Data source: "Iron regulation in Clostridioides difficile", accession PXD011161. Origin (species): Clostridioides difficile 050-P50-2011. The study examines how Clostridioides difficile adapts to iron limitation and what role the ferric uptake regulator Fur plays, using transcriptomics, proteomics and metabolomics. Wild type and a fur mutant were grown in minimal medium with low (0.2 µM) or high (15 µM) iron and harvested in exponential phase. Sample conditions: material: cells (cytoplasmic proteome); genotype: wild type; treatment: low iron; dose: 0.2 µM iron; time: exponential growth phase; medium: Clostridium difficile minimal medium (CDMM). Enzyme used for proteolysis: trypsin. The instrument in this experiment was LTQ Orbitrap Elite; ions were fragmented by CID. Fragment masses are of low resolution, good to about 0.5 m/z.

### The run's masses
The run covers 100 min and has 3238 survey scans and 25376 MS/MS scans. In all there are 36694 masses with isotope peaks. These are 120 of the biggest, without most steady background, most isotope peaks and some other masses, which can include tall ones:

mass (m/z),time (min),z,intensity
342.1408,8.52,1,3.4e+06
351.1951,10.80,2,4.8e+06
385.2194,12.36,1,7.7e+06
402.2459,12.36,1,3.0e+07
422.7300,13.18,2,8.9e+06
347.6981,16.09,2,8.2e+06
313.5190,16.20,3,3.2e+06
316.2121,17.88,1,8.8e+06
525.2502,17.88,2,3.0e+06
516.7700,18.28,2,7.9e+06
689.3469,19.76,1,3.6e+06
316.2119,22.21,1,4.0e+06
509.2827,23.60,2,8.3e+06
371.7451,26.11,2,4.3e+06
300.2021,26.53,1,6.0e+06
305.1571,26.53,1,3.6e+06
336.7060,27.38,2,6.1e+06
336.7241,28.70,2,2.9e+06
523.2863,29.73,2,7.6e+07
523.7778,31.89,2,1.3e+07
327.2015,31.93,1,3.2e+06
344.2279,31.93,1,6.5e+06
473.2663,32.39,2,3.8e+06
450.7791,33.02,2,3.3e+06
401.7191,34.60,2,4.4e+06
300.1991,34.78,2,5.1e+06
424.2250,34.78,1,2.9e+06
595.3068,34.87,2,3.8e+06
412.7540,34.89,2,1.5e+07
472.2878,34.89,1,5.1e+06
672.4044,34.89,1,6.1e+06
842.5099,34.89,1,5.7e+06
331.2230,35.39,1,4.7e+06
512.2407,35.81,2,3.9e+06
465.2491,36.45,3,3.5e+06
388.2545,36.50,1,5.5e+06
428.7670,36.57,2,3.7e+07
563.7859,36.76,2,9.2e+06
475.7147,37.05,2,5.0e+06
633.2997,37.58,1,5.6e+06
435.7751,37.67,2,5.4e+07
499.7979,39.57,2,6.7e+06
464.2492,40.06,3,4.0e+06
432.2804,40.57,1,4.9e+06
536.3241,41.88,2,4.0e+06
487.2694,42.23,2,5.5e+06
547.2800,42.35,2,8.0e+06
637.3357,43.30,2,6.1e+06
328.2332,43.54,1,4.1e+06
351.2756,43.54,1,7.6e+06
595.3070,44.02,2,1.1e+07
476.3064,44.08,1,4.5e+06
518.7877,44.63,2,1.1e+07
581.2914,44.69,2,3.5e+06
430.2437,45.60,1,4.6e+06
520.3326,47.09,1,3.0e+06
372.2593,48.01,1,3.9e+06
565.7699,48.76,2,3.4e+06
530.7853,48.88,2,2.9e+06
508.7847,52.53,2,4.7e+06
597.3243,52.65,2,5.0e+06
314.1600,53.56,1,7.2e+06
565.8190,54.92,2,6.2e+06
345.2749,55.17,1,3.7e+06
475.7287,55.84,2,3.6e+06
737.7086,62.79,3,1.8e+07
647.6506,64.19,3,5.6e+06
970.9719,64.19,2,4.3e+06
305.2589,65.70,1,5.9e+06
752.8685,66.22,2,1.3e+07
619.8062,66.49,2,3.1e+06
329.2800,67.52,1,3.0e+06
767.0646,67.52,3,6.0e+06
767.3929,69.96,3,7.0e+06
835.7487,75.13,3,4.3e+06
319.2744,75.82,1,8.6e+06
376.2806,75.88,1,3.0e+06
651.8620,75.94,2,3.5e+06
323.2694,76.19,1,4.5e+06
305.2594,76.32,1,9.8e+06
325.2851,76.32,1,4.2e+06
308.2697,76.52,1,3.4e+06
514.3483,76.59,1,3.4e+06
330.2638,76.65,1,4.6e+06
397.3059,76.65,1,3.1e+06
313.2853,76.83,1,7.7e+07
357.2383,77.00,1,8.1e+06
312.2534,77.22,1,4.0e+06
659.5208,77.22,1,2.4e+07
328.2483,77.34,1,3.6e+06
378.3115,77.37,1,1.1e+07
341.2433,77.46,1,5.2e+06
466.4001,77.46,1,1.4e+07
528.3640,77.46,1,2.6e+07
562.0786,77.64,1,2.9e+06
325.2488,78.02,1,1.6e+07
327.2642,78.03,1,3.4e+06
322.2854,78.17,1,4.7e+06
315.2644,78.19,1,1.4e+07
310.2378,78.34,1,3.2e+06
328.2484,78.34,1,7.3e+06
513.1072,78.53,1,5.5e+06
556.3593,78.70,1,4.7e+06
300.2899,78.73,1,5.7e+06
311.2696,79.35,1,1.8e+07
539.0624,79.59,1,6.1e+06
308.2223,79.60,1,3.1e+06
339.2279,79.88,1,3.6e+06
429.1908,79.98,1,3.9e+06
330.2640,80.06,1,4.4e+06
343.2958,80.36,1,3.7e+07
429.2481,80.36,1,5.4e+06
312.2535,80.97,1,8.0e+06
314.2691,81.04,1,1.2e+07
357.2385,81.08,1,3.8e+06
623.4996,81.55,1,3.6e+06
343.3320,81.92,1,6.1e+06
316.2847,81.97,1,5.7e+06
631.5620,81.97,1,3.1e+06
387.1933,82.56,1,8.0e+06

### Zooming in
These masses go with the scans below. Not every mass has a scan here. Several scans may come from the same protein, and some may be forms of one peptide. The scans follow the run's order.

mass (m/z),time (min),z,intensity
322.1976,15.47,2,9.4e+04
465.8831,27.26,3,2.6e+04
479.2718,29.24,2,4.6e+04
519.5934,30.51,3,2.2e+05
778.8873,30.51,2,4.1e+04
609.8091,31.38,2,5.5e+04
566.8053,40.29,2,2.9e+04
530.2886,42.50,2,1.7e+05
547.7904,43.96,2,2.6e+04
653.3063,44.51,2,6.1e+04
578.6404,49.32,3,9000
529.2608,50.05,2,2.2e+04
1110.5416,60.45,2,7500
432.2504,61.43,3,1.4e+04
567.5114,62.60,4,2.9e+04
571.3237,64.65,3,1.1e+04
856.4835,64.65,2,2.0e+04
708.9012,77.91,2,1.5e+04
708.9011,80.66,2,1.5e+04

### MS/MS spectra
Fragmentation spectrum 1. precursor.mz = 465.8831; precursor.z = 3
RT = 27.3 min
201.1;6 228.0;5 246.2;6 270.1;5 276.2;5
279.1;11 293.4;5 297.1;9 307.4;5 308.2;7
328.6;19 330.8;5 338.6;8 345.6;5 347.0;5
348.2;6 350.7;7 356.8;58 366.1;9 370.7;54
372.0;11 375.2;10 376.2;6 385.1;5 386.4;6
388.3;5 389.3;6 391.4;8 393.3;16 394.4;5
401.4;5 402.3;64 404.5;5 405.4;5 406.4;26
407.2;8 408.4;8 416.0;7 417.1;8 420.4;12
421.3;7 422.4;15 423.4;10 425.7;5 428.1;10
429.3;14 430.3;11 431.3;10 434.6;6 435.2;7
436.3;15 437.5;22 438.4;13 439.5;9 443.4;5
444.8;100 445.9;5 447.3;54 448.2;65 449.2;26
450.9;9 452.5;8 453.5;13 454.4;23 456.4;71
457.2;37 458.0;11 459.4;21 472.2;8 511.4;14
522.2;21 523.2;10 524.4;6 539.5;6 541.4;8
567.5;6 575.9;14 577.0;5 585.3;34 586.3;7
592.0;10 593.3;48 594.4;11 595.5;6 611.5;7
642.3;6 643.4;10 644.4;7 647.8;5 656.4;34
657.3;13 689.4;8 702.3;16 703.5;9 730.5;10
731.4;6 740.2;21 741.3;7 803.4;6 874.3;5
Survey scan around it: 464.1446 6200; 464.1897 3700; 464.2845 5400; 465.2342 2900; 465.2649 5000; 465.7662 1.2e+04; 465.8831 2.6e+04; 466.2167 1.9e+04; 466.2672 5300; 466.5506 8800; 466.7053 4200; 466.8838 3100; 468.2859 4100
Ion assignments: y2 = 246.2, y3 = 375.2, y4 = 522.2, y5 = 593.3, y5^2+ = 297.1, y6 = 740.2, y6^2+ = 370.7, y7^2+ = 406.4, b4 = 472.2, b5 = 585.3, b6 = 656.4, b7 = 803.4, b7^2+ = 402.3, b8 = 874.3, b9^2+ = 511.4, b10^2+ or y10-18^2+ = 575.9, y4 isotope = 523.2, b5 isotope = 586.3, y5 isotope = 594.4, b6 isotope = 657.3, y6 isotope = 741.3
Putative peptide: RADELAM(ox)AM(ox)EAR [high]
Protein: Energy-coupling factor transporter transmembrane protein EcfT (cbiQ_2, A0AAX3H4R6)

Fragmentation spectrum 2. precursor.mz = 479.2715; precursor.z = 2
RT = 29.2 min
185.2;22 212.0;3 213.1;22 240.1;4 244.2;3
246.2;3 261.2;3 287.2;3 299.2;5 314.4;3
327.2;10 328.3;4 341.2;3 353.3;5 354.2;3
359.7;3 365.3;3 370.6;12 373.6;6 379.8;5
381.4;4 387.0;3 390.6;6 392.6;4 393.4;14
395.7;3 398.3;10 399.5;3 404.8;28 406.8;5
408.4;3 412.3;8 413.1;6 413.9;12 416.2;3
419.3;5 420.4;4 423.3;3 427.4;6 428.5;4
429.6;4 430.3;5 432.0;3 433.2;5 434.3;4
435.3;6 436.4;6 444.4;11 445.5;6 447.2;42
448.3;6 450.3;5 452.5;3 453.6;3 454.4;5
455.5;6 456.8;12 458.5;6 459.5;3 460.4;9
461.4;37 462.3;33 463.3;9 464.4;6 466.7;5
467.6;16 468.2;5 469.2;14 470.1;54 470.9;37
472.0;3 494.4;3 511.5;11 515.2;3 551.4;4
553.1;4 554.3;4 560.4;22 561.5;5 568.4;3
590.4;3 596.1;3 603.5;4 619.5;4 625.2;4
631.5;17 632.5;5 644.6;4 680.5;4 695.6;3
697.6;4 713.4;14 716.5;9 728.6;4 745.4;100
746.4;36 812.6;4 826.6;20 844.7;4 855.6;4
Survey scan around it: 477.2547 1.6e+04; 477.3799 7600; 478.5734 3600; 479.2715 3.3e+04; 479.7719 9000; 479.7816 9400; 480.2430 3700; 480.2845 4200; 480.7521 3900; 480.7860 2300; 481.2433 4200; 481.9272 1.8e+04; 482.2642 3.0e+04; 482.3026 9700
Ion assignments: y2 = 261.2, y4 = 447.2, y5 = 560.4, y6 = 631.5, y7 = 745.4, b2 = 213.1, b3 = 327.2, b4 = 398.3, b5 = 511.5, b6 = 568.4, y8-18 = 826.6, y8-18^2+ = 413.9, b5-17 = 494.4, b6-17 = 551.4, a2 = 185.2, a3 = 299.2, p-18^2+ = 470.1, y4 isotope = 448.3, y5 isotope = 561.5, y6 isotope = 632.5, y7 isotope = 746.4
Putative peptide: LVNALGENK [high]
Protein: Cell wall binding protein cwp2 (cwp2, Q183M5)

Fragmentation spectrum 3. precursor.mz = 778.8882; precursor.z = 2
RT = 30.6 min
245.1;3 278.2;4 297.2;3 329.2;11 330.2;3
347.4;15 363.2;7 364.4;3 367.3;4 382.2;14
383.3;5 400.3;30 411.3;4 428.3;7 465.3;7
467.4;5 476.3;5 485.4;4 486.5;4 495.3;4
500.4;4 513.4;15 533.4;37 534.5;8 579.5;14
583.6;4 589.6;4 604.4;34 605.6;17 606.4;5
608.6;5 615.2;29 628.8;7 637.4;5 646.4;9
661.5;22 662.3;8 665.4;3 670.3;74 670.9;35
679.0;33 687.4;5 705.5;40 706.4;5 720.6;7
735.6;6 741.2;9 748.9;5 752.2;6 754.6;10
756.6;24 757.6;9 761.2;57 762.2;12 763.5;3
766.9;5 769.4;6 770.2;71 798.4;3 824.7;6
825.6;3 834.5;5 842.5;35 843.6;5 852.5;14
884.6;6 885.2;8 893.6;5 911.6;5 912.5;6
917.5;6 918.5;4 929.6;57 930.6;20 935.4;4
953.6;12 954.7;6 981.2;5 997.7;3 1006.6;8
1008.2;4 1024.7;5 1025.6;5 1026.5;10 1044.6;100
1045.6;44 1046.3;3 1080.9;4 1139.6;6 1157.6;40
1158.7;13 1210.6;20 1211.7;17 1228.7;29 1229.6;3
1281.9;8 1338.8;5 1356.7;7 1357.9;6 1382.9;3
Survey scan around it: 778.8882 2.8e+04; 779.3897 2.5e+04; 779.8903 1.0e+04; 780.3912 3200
Ion assignments: y3 = 347.4, y4 = 476.3, y5 = 533.4, y6 = 604.4, y7 = 705.5, y8 = 842.5, y9 = 929.6, y10 = 1044.6, y11 = 1157.6, y11^2+ = 579.5, y12 = 1228.7, y12^2+ = 615.2, y13 = 1356.7, y13^2+ = 679.0, b3 = 329.2, b4 = 400.3, b5 = 513.4, b8 = 852.5, b9 = 953.6, b10 = 1024.7, b12 = 1210.6, b13 = 1281.9, b14 = 1382.9, y9-18 = 911.6, y9-17 = 912.5, y10-18 = 1026.5, y11-18 = 1139.6, y13-18 = 1338.8, b4-18 = 382.2, b5-18 = 495.3, b8-18 = 834.5, b10-18 = 1006.6, a5 = 485.4, p-18^2+ = 770.2, y5 isotope = 534.5, y6 isotope = 605.6, y7 isotope = 706.4, y8 isotope = 843.6, y9 isotope = 930.6, b9 isotope = 954.7, y10 isotope = 1045.6, y11 isotope = 1158.7, b12 isotope = 1211.7, y12 isotope = 1229.6, y13 isotope = 1357.9
Putative peptide: SIQAIDSHTAGEATR [high]
Protein: Proline racemase (A8DEZ8)

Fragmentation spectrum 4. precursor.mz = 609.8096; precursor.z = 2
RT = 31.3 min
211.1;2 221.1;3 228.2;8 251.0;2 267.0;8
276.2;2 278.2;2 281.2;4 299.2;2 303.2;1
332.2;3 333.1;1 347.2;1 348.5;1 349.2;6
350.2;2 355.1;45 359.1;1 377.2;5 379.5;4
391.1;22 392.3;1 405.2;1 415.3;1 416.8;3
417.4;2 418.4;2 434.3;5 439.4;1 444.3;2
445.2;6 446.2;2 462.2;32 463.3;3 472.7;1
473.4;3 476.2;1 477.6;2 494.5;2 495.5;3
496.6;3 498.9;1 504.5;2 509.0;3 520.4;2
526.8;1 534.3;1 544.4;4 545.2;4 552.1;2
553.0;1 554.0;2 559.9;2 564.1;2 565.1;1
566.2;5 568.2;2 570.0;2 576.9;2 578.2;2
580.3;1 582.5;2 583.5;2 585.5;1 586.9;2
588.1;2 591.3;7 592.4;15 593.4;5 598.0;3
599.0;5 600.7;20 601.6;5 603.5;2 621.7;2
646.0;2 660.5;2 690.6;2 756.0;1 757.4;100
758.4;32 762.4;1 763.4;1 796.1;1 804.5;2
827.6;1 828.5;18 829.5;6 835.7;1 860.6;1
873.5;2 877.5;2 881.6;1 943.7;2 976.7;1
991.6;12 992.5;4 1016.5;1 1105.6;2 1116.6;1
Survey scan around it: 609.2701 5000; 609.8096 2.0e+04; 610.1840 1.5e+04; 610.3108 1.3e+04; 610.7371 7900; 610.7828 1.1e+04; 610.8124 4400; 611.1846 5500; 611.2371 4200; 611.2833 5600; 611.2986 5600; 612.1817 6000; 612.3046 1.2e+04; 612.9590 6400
Ion assignments: y7 = 757.4, y8 = 828.5, y9 = 991.6, b2 = 228.2, b3 = 391.1, b4 = 462.2, b2-17 = 211.1, b4-18 = 444.3, b4-17 = 445.2, a4 = 434.3, p-18^2+ = 600.7, b4-17 isotope = 446.2, b4 isotope = 463.3, y7 isotope = 758.4, y8 isotope = 829.5, y9 isotope = 992.5
Putative peptide: INYAPGPTETR [high]
Protein: Aminotransferase, alanine--glyoxylate transaminase (SAMEA1402399_00199, A0AB74Q691)

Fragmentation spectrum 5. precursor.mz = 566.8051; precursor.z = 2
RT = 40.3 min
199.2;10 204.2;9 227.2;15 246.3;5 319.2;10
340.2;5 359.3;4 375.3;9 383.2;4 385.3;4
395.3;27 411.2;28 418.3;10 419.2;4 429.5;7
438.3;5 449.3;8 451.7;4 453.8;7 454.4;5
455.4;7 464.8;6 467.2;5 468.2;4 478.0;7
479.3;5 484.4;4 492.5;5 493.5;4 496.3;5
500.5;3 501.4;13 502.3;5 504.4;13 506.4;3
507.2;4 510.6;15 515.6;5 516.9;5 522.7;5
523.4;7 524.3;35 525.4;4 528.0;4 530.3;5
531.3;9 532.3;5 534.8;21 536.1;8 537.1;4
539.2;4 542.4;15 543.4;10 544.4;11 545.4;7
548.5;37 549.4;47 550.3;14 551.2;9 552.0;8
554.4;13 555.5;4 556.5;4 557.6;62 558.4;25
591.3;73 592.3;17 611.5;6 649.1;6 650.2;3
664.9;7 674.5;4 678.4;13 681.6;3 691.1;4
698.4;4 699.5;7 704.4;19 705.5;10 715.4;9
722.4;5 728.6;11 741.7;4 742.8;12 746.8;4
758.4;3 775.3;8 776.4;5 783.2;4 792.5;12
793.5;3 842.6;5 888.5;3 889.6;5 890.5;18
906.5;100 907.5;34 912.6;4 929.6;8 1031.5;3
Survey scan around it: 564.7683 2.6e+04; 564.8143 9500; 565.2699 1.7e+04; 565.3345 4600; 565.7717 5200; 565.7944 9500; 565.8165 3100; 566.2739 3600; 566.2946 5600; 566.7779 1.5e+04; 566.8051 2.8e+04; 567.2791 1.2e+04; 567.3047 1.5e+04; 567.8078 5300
Ion assignments: y2 = 204.2, y3 = 319.2, y4 = 418.3, y6 = 678.4, y7 = 792.5, y8 = 906.5, y9^2+ = 510.6, b2 = 227.2, b4 = 455.4, b6 = 715.4, b8 = 929.6, y7-17 = 775.3, y8-18 = 888.5, b4-17 = 438.3, b6-17 = 698.4, a2 = 199.2, p-18^2+ = 557.6, y4 isotope = 419.2, y7-17 isotope = 776.4, y7 isotope = 793.5, y8 isotope = 907.5
Putative peptide: LINNLM(ox)VDGK [high]
Protein: Small ribosomal subunit protein uS7 (rpsG, Q18CF5)

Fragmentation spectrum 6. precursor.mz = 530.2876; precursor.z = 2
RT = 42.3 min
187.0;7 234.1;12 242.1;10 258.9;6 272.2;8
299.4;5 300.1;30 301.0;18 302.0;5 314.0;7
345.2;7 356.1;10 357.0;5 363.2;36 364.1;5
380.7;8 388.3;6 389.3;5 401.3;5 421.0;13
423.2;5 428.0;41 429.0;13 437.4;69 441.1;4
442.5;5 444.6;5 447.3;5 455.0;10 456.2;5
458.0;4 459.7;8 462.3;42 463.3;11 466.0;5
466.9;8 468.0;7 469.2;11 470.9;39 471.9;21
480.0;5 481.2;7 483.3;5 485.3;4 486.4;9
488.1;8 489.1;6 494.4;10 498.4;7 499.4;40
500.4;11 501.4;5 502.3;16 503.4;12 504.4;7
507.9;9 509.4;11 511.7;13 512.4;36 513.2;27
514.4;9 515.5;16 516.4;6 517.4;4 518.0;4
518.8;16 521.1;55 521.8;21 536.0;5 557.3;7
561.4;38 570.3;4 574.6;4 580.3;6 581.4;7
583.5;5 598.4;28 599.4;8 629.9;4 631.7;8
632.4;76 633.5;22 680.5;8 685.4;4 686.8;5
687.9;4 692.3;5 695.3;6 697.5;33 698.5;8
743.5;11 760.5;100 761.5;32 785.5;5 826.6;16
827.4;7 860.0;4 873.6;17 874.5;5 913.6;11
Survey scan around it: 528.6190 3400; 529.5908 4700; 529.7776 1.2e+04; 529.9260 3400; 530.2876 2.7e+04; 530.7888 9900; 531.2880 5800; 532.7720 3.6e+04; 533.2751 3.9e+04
Ion assignments: y2 = 234.1, y3 = 363.2, y4 = 462.3, y5 = 561.4, y6 = 632.4, y7 = 760.5, y7^2+ = 380.7, y8 = 873.6, y8^2+ = 437.4, b2 = 187.0, b3 = 300.1, b5 = 499.4, b6 = 598.4, b7 = 697.5, b8 = 826.6, b9 = 913.6, y3-18 = 345.2, y7-17 = 743.5, b6-18 = 580.3, b6-17 = 581.4, b7-17 = 680.5, a3 = 272.2, p-18^2+ = 521.1, y3 isotope = 364.1, y4 isotope = 463.3, b5 isotope = 500.4, b6 isotope = 599.4, y6 isotope = 633.5, b7 isotope = 698.5, y7 isotope = 761.5, y8 isotope = 874.5
Putative peptide: DAIQAVVESK [high]
Protein: Fructose-1,6-bisphosphate aldolase (fba, A0A031WAY2)

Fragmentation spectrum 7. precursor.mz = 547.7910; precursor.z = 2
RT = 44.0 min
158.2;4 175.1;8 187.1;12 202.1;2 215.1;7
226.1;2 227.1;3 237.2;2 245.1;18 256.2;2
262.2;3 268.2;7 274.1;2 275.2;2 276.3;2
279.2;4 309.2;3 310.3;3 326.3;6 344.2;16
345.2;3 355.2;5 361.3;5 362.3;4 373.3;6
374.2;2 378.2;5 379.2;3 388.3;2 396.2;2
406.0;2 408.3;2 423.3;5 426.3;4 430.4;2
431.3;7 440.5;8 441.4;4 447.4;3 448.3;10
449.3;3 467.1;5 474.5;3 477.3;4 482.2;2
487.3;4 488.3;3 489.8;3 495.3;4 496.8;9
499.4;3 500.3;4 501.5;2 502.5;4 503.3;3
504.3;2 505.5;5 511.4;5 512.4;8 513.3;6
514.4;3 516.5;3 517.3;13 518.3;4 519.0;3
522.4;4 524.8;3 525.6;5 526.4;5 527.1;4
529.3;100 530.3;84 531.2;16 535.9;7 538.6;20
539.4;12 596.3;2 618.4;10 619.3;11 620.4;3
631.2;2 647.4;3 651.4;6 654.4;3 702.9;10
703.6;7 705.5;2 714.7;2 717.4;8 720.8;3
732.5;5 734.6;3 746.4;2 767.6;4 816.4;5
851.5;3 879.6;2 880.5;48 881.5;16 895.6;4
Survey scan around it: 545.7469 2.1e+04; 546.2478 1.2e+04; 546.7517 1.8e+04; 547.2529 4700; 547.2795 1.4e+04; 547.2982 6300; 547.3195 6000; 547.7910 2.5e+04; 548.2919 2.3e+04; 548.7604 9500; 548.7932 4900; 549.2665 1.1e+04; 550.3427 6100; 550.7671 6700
Ion assignments: y4 = 448.3, y6 = 618.4, y7 = 717.4, y8 = 880.5, b3 = 378.2, b4 = 477.3, b6 = 647.4, a2 = 187.1, y8 isotope = 881.5
Putative peptide: TIYVGIGDEK [fairly high]
Protein: Cell wall binding protein cwp2 (cwp2, Q183M5)

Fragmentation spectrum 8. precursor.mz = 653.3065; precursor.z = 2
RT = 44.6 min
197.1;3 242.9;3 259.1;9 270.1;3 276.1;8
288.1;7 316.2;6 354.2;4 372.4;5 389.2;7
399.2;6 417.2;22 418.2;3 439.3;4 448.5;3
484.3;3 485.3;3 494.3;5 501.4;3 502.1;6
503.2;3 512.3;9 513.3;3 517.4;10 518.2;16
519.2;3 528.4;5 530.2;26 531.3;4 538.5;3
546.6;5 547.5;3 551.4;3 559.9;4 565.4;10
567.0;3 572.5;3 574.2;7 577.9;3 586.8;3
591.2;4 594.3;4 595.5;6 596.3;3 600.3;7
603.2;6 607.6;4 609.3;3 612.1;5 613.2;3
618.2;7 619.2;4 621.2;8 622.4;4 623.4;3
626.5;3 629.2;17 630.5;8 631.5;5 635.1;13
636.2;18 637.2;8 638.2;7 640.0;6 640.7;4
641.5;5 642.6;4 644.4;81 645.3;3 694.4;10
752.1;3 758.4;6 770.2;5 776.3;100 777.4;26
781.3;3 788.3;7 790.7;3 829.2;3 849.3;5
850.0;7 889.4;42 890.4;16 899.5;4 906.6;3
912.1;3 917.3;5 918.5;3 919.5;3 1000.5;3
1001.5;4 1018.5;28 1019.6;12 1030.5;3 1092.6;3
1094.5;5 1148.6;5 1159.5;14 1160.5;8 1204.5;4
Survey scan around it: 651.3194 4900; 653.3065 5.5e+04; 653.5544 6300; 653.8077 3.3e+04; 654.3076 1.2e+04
Ion assignments: y2 = 276.1, y4 = 518.2, y6 = 776.3, y7 = 889.4, y8 = 1018.5, y10 = 1204.5, b3 = 288.1, b4 = 417.2, b5 = 530.2, b7 = 788.3, b8 = 917.3, b9 = 1030.5, b10 = 1159.5, y2-17 = 259.1, y5-18 = 629.2, y6-18 = 758.4, y8-18 = 1000.5, y8-17 = 1001.5, y9-18^2+ = 565.4, b3-18 = 270.1, b4-18 = 399.2, b5-18 = 512.3, p-18^2+ = 644.4, b4 isotope = 418.2, b5-18 isotope = 513.3, y4 isotope = 519.2, b5 isotope = 531.3, y6 isotope = 777.4, y7 isotope = 890.4, b8 isotope = 918.5, y8 isotope = 1019.6, b10 isotope = 1160.5
Putative peptide: TGEEIEEEIEK [high]
Protein: S-adenosylmethionine synthase (metK, Q18CL7)

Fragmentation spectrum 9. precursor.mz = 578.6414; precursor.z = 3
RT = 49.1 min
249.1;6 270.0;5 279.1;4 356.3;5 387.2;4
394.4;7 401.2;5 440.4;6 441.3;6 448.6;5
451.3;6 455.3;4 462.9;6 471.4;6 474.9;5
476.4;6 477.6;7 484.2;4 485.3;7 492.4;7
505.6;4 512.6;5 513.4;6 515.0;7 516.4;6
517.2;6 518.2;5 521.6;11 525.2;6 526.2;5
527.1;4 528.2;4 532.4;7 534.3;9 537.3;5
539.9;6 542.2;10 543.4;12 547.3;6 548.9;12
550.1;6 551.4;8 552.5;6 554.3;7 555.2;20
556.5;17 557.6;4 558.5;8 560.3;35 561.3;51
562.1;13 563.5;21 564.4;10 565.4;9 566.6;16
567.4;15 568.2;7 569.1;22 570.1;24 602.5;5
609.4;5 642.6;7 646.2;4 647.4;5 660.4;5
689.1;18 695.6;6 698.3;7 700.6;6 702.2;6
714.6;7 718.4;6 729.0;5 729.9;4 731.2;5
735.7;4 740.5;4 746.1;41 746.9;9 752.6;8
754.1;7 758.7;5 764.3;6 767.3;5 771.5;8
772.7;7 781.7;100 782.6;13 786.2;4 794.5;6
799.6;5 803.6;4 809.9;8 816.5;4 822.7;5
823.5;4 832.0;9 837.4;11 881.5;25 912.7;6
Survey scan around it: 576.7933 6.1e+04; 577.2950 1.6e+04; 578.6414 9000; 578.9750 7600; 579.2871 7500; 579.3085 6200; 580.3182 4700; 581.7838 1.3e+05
Ion assignments: none made
Putative peptide: unknown

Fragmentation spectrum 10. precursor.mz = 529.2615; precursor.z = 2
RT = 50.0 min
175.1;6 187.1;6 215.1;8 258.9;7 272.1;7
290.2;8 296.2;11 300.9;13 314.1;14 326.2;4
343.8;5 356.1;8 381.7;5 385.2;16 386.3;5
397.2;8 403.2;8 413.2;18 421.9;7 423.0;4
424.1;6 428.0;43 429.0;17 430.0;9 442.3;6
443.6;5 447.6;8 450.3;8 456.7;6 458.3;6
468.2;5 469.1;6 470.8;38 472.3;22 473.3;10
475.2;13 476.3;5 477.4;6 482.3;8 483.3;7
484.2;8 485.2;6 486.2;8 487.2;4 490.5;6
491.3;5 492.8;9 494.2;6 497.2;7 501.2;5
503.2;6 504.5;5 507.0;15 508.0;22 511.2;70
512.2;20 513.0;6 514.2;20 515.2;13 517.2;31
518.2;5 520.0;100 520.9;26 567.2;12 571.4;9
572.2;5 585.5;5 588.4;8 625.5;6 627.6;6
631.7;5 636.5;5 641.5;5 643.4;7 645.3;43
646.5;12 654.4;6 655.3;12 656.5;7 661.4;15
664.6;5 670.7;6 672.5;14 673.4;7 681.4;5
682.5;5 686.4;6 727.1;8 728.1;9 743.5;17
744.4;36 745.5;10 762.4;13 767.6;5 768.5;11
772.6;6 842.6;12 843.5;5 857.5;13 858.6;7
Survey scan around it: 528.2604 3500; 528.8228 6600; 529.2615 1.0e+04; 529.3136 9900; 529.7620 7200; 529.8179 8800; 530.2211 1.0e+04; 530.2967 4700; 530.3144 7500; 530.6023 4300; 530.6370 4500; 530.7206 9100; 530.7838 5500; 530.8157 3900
Ion assignments: y1 = 175.1, y2 = 290.2, y3 = 403.2, y5 = 661.4, y6 = 762.4, b3 = 296.2, b4 = 397.2, b6 = 655.3, b7 = 768.5, y2-18 = 272.1, y3-18 = 385.2, y4-18 = 514.2, p-18^2+ = 520.0
Putative peptide: (pyro)-QAITEELDR [high]
Protein: Membrane protein (KRQ00_000102, A0A2S1QMD7)

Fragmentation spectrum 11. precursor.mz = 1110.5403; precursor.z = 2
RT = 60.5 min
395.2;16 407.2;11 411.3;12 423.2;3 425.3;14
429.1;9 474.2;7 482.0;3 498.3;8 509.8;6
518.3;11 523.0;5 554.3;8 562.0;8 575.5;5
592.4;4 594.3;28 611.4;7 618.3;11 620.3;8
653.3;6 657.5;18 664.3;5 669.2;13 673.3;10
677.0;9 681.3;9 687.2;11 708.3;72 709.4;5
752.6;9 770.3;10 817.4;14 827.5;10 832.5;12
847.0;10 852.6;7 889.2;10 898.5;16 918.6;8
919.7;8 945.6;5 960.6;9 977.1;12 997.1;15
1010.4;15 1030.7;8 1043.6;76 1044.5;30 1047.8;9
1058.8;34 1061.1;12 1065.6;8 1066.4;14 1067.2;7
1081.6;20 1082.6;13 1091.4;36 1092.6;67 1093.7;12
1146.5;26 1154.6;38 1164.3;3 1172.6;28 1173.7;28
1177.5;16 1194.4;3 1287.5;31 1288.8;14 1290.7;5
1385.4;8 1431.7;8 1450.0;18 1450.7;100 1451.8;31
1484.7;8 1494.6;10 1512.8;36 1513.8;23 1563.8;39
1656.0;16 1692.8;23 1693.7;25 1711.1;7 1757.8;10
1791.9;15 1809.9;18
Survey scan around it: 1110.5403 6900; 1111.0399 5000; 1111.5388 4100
Ion assignments: y5 = 611.4, y6 = 708.3, y9 = 1043.6, y10 = 1172.6, y11 = 1287.5, y12 = 1450.7, y13 = 1563.8, y14 = 1692.8, y14^2+ = 847.0, y15 = 1791.9, b6 = 657.5, b7 = 770.3, b10 = 1177.5, b13 = 1512.8, b16 = 1809.9, y5-17 = 594.3, y7-18 = 827.5, b7-18 = 752.6, a13 = 1484.7, y3 or b4-18 = 411.3, y6 isotope = 709.4, y9 isotope = 1044.5, y12 isotope = 1451.8, b13 isotope = 1513.8, y14 isotope = 1693.7
Putative peptide: TVDLVEIYDEPTHPEATYK [high]
Protein: Proline racemase (A8DEZ8)

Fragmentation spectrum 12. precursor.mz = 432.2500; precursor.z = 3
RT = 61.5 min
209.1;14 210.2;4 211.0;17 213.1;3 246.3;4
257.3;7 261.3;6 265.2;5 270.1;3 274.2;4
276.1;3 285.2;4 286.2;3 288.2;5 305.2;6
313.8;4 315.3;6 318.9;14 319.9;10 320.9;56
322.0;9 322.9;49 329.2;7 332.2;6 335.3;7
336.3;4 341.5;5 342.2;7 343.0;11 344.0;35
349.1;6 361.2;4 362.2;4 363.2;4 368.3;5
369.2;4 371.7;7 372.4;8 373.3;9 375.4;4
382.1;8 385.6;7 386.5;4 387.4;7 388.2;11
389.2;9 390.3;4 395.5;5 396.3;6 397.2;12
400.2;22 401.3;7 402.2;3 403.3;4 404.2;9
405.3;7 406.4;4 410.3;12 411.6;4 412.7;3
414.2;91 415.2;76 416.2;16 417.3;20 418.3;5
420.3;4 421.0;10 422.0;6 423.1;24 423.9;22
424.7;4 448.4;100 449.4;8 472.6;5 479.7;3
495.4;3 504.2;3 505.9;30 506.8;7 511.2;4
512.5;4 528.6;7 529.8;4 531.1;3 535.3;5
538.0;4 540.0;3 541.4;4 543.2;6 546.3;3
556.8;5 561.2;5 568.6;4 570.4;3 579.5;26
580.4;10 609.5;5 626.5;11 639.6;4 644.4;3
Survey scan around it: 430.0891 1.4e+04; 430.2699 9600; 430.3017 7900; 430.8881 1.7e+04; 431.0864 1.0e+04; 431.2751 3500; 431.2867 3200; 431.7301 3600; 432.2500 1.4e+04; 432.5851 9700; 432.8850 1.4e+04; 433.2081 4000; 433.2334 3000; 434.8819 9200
Ion assignments: y2 = 288.2, y6 = 626.5, y8^2+ = 448.4, y9^2+ = 505.9, y10^2+ = 579.5, b2 = 285.2, b3 = 400.2, b3-18 = 382.1
Putative peptide: HFDLRPGAIIR [fairly high]
Protein: S-adenosylmethionine synthase (metK, Q18CL7)

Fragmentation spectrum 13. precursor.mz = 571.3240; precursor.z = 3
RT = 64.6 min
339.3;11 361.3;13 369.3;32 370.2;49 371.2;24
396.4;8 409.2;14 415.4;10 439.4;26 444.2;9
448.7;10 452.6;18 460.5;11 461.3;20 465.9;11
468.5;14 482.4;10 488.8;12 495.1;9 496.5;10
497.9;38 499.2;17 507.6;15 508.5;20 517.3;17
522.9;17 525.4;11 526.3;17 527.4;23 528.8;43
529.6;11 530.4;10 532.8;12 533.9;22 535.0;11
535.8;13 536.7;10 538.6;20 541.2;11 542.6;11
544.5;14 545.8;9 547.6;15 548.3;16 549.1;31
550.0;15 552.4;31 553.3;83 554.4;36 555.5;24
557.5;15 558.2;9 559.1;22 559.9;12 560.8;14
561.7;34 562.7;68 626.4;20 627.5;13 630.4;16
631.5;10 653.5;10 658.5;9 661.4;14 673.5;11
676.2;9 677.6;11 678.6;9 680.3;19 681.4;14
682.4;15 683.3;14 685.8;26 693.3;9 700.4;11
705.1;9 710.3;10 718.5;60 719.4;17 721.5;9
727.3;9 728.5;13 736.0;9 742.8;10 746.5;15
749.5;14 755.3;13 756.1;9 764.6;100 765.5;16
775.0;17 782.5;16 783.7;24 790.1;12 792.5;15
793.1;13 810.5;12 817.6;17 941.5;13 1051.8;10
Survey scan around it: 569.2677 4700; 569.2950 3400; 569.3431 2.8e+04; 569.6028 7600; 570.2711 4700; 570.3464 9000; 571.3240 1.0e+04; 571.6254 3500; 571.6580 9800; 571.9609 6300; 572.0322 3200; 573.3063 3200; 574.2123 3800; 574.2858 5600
Ion assignments: y4 = 461.3, y5 = 548.3, y6 = 661.4, y7 = 718.5, y8 = 817.6, y9^2+ = 465.9, y16^2+ = 764.6, b9 = 782.5, b11^2+ = 497.9, b12^2+ = 526.3, b14^2+ = 626.4, b17^2+ = 783.7, y7 isotope = 719.4
Putative peptide: AISAPAGLTIVGISQDAK [high]
Protein: Aminotransferase, alanine--glyoxylate transaminase (SAMEA1402399_00199, A0AB74Q691)

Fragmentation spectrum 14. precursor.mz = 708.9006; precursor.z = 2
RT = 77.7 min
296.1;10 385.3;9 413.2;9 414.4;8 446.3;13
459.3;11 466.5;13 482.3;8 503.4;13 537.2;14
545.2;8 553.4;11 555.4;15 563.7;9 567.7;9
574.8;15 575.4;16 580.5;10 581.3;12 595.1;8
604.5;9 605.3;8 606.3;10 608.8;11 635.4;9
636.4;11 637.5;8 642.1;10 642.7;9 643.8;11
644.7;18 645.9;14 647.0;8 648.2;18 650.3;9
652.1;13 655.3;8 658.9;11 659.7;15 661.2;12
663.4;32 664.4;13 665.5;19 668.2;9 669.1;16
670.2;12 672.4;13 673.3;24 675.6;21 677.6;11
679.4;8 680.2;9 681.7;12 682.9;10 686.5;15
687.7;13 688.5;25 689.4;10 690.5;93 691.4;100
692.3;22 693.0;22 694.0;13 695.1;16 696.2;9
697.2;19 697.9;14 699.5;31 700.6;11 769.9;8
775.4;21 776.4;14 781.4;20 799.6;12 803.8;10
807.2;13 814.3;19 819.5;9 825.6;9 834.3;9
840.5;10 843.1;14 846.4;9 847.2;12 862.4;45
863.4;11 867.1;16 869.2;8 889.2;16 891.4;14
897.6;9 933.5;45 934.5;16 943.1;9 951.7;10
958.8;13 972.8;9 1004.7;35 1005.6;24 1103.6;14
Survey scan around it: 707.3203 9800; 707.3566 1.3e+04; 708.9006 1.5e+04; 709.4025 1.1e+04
Ion assignments: y4 = 446.3, y5 = 575.4, y6 = 688.5, y7 = 775.4, y8 = 862.4, y9 = 933.5, y10 = 1004.7, y11 = 1103.6, b6 = 555.4, a4 = 385.3, p-18^2+ = 699.5, y6 isotope = 689.4, y8 isotope = 863.4, y9 isotope = 934.5, y10 isotope = 1005.6
Putative peptide: VTLVAASSLEAEVK [high]
Protein: Large ribosomal subunit protein uL18 (rplR, Q18CH4)

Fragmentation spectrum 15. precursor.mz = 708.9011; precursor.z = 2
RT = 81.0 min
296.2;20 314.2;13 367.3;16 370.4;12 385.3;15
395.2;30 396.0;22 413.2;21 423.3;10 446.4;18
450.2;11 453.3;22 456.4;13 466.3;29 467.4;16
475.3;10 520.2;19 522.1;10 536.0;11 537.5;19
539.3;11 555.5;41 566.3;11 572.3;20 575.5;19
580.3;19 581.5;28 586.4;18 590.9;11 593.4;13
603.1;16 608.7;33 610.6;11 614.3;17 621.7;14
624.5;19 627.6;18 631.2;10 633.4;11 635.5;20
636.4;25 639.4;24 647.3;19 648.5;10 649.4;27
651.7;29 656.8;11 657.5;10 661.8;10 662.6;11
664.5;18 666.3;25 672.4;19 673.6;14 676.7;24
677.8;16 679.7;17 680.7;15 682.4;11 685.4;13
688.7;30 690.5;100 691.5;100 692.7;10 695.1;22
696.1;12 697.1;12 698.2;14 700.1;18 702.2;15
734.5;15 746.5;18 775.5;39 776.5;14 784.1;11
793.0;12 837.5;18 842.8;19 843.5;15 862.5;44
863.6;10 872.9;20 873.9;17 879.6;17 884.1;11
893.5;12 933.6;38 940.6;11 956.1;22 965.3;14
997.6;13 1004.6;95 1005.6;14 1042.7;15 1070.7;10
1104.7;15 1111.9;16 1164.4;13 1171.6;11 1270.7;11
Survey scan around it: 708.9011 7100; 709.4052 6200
Same precursor as scan 14, but 3 min later. The peaks in common include that scan's b6, y4, y5, y7, y8, y9 and y10.
Ion assignments: y4 = 446.4, y5 = 575.5, y7 = 775.5, y8 = 862.5, y9 = 933.6, y10 = 1004.6, y12^2+ = 608.7, b3 = 314.2, b6 = 555.5, b11 = 1042.7, b12 = 1171.6, b13 = 1270.7, b3-18 = 296.2, b5-18 = 466.3, b6-18 = 537.5, b7-18 = 624.5, a4 = 385.3, a5 = 456.4, p-18^2+ = 700.1, y7 isotope = 776.5, y8 isotope = 863.6, y10 isotope = 1005.6
Putative peptide: VTLVAASSLEAEVK [high]
Protein: Large ribosomal subunit protein uL18 (rplR, Q18CH4)

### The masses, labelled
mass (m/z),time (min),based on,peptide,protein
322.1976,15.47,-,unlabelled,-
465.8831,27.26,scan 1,RADELAM(ox)AM(ox)EAR,Energy-coupling factor transporter transmembrane protein EcfT (A0AAX3H4R6)
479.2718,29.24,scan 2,LVNALGENK,cwp2
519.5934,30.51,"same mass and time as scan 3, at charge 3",SIQAIDSHTAGEATR,Proline racemase (A8DEZ8)
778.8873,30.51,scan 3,SIQAIDSHTAGEATR,Proline racemase (A8DEZ8)
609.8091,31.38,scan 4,INYAPGPTETR,"Aminotransferase, alanine--glyoxylate transaminase (A0AB74Q691)"
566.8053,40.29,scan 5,LINNLM(ox)VDGK,rpsG
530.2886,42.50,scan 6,DAIQAVVESK,fba
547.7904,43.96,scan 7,TIYVGIGDEK,cwp2
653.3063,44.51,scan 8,TGEEIEEEIEK,metK
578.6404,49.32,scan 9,unlabelled,-
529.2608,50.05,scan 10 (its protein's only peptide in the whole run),(pyro)-QAITEELDR,Membrane protein (A0A2S1QMD7) (rests on one peptide)
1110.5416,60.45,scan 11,TVDLVEIYDEPTHPEATYK,Proline racemase (A8DEZ8)
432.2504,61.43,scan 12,HFDLRPGAIIR,metK
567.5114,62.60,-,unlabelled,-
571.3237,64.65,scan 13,AISAPAGLTIVGISQDAK,"Aminotransferase, alanine--glyoxylate transaminase (A0AB74Q691)"
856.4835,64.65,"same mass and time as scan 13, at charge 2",AISAPAGLTIVGISQDAK,"Aminotransferase, alanine--glyoxylate transaminase (A0AB74Q691)"
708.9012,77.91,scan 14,VTLVAASSLEAEVK,rplR
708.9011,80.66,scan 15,VTLVAASSLEAEVK,rplR

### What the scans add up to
- Scans 2 and 7: 2 peptides of Cell wall binding protein cwp2 (cwp2, Q183M5). These scans cover residues 89-97 and 180-189 of its 623 residues.
- Scans 3 and 11: 2 peptides of Proline racemase (A8DEZ8). These scans cover residues 6-20 and 222-240 of its 335 residues.
- Scans 4 and 13: 2 peptides of Aminotransferase, alanine--glyoxylate transaminase (SAMEA1402399_00199, A0AB74Q691). These scans cover residues 5-15 and 192-209 of its 380 residues.
- Scans 8 and 12: 2 peptides of S-adenosylmethionine synthase (metK, Q18CL7). These scans cover residues 115-125 and 344-354 of its 397 residues.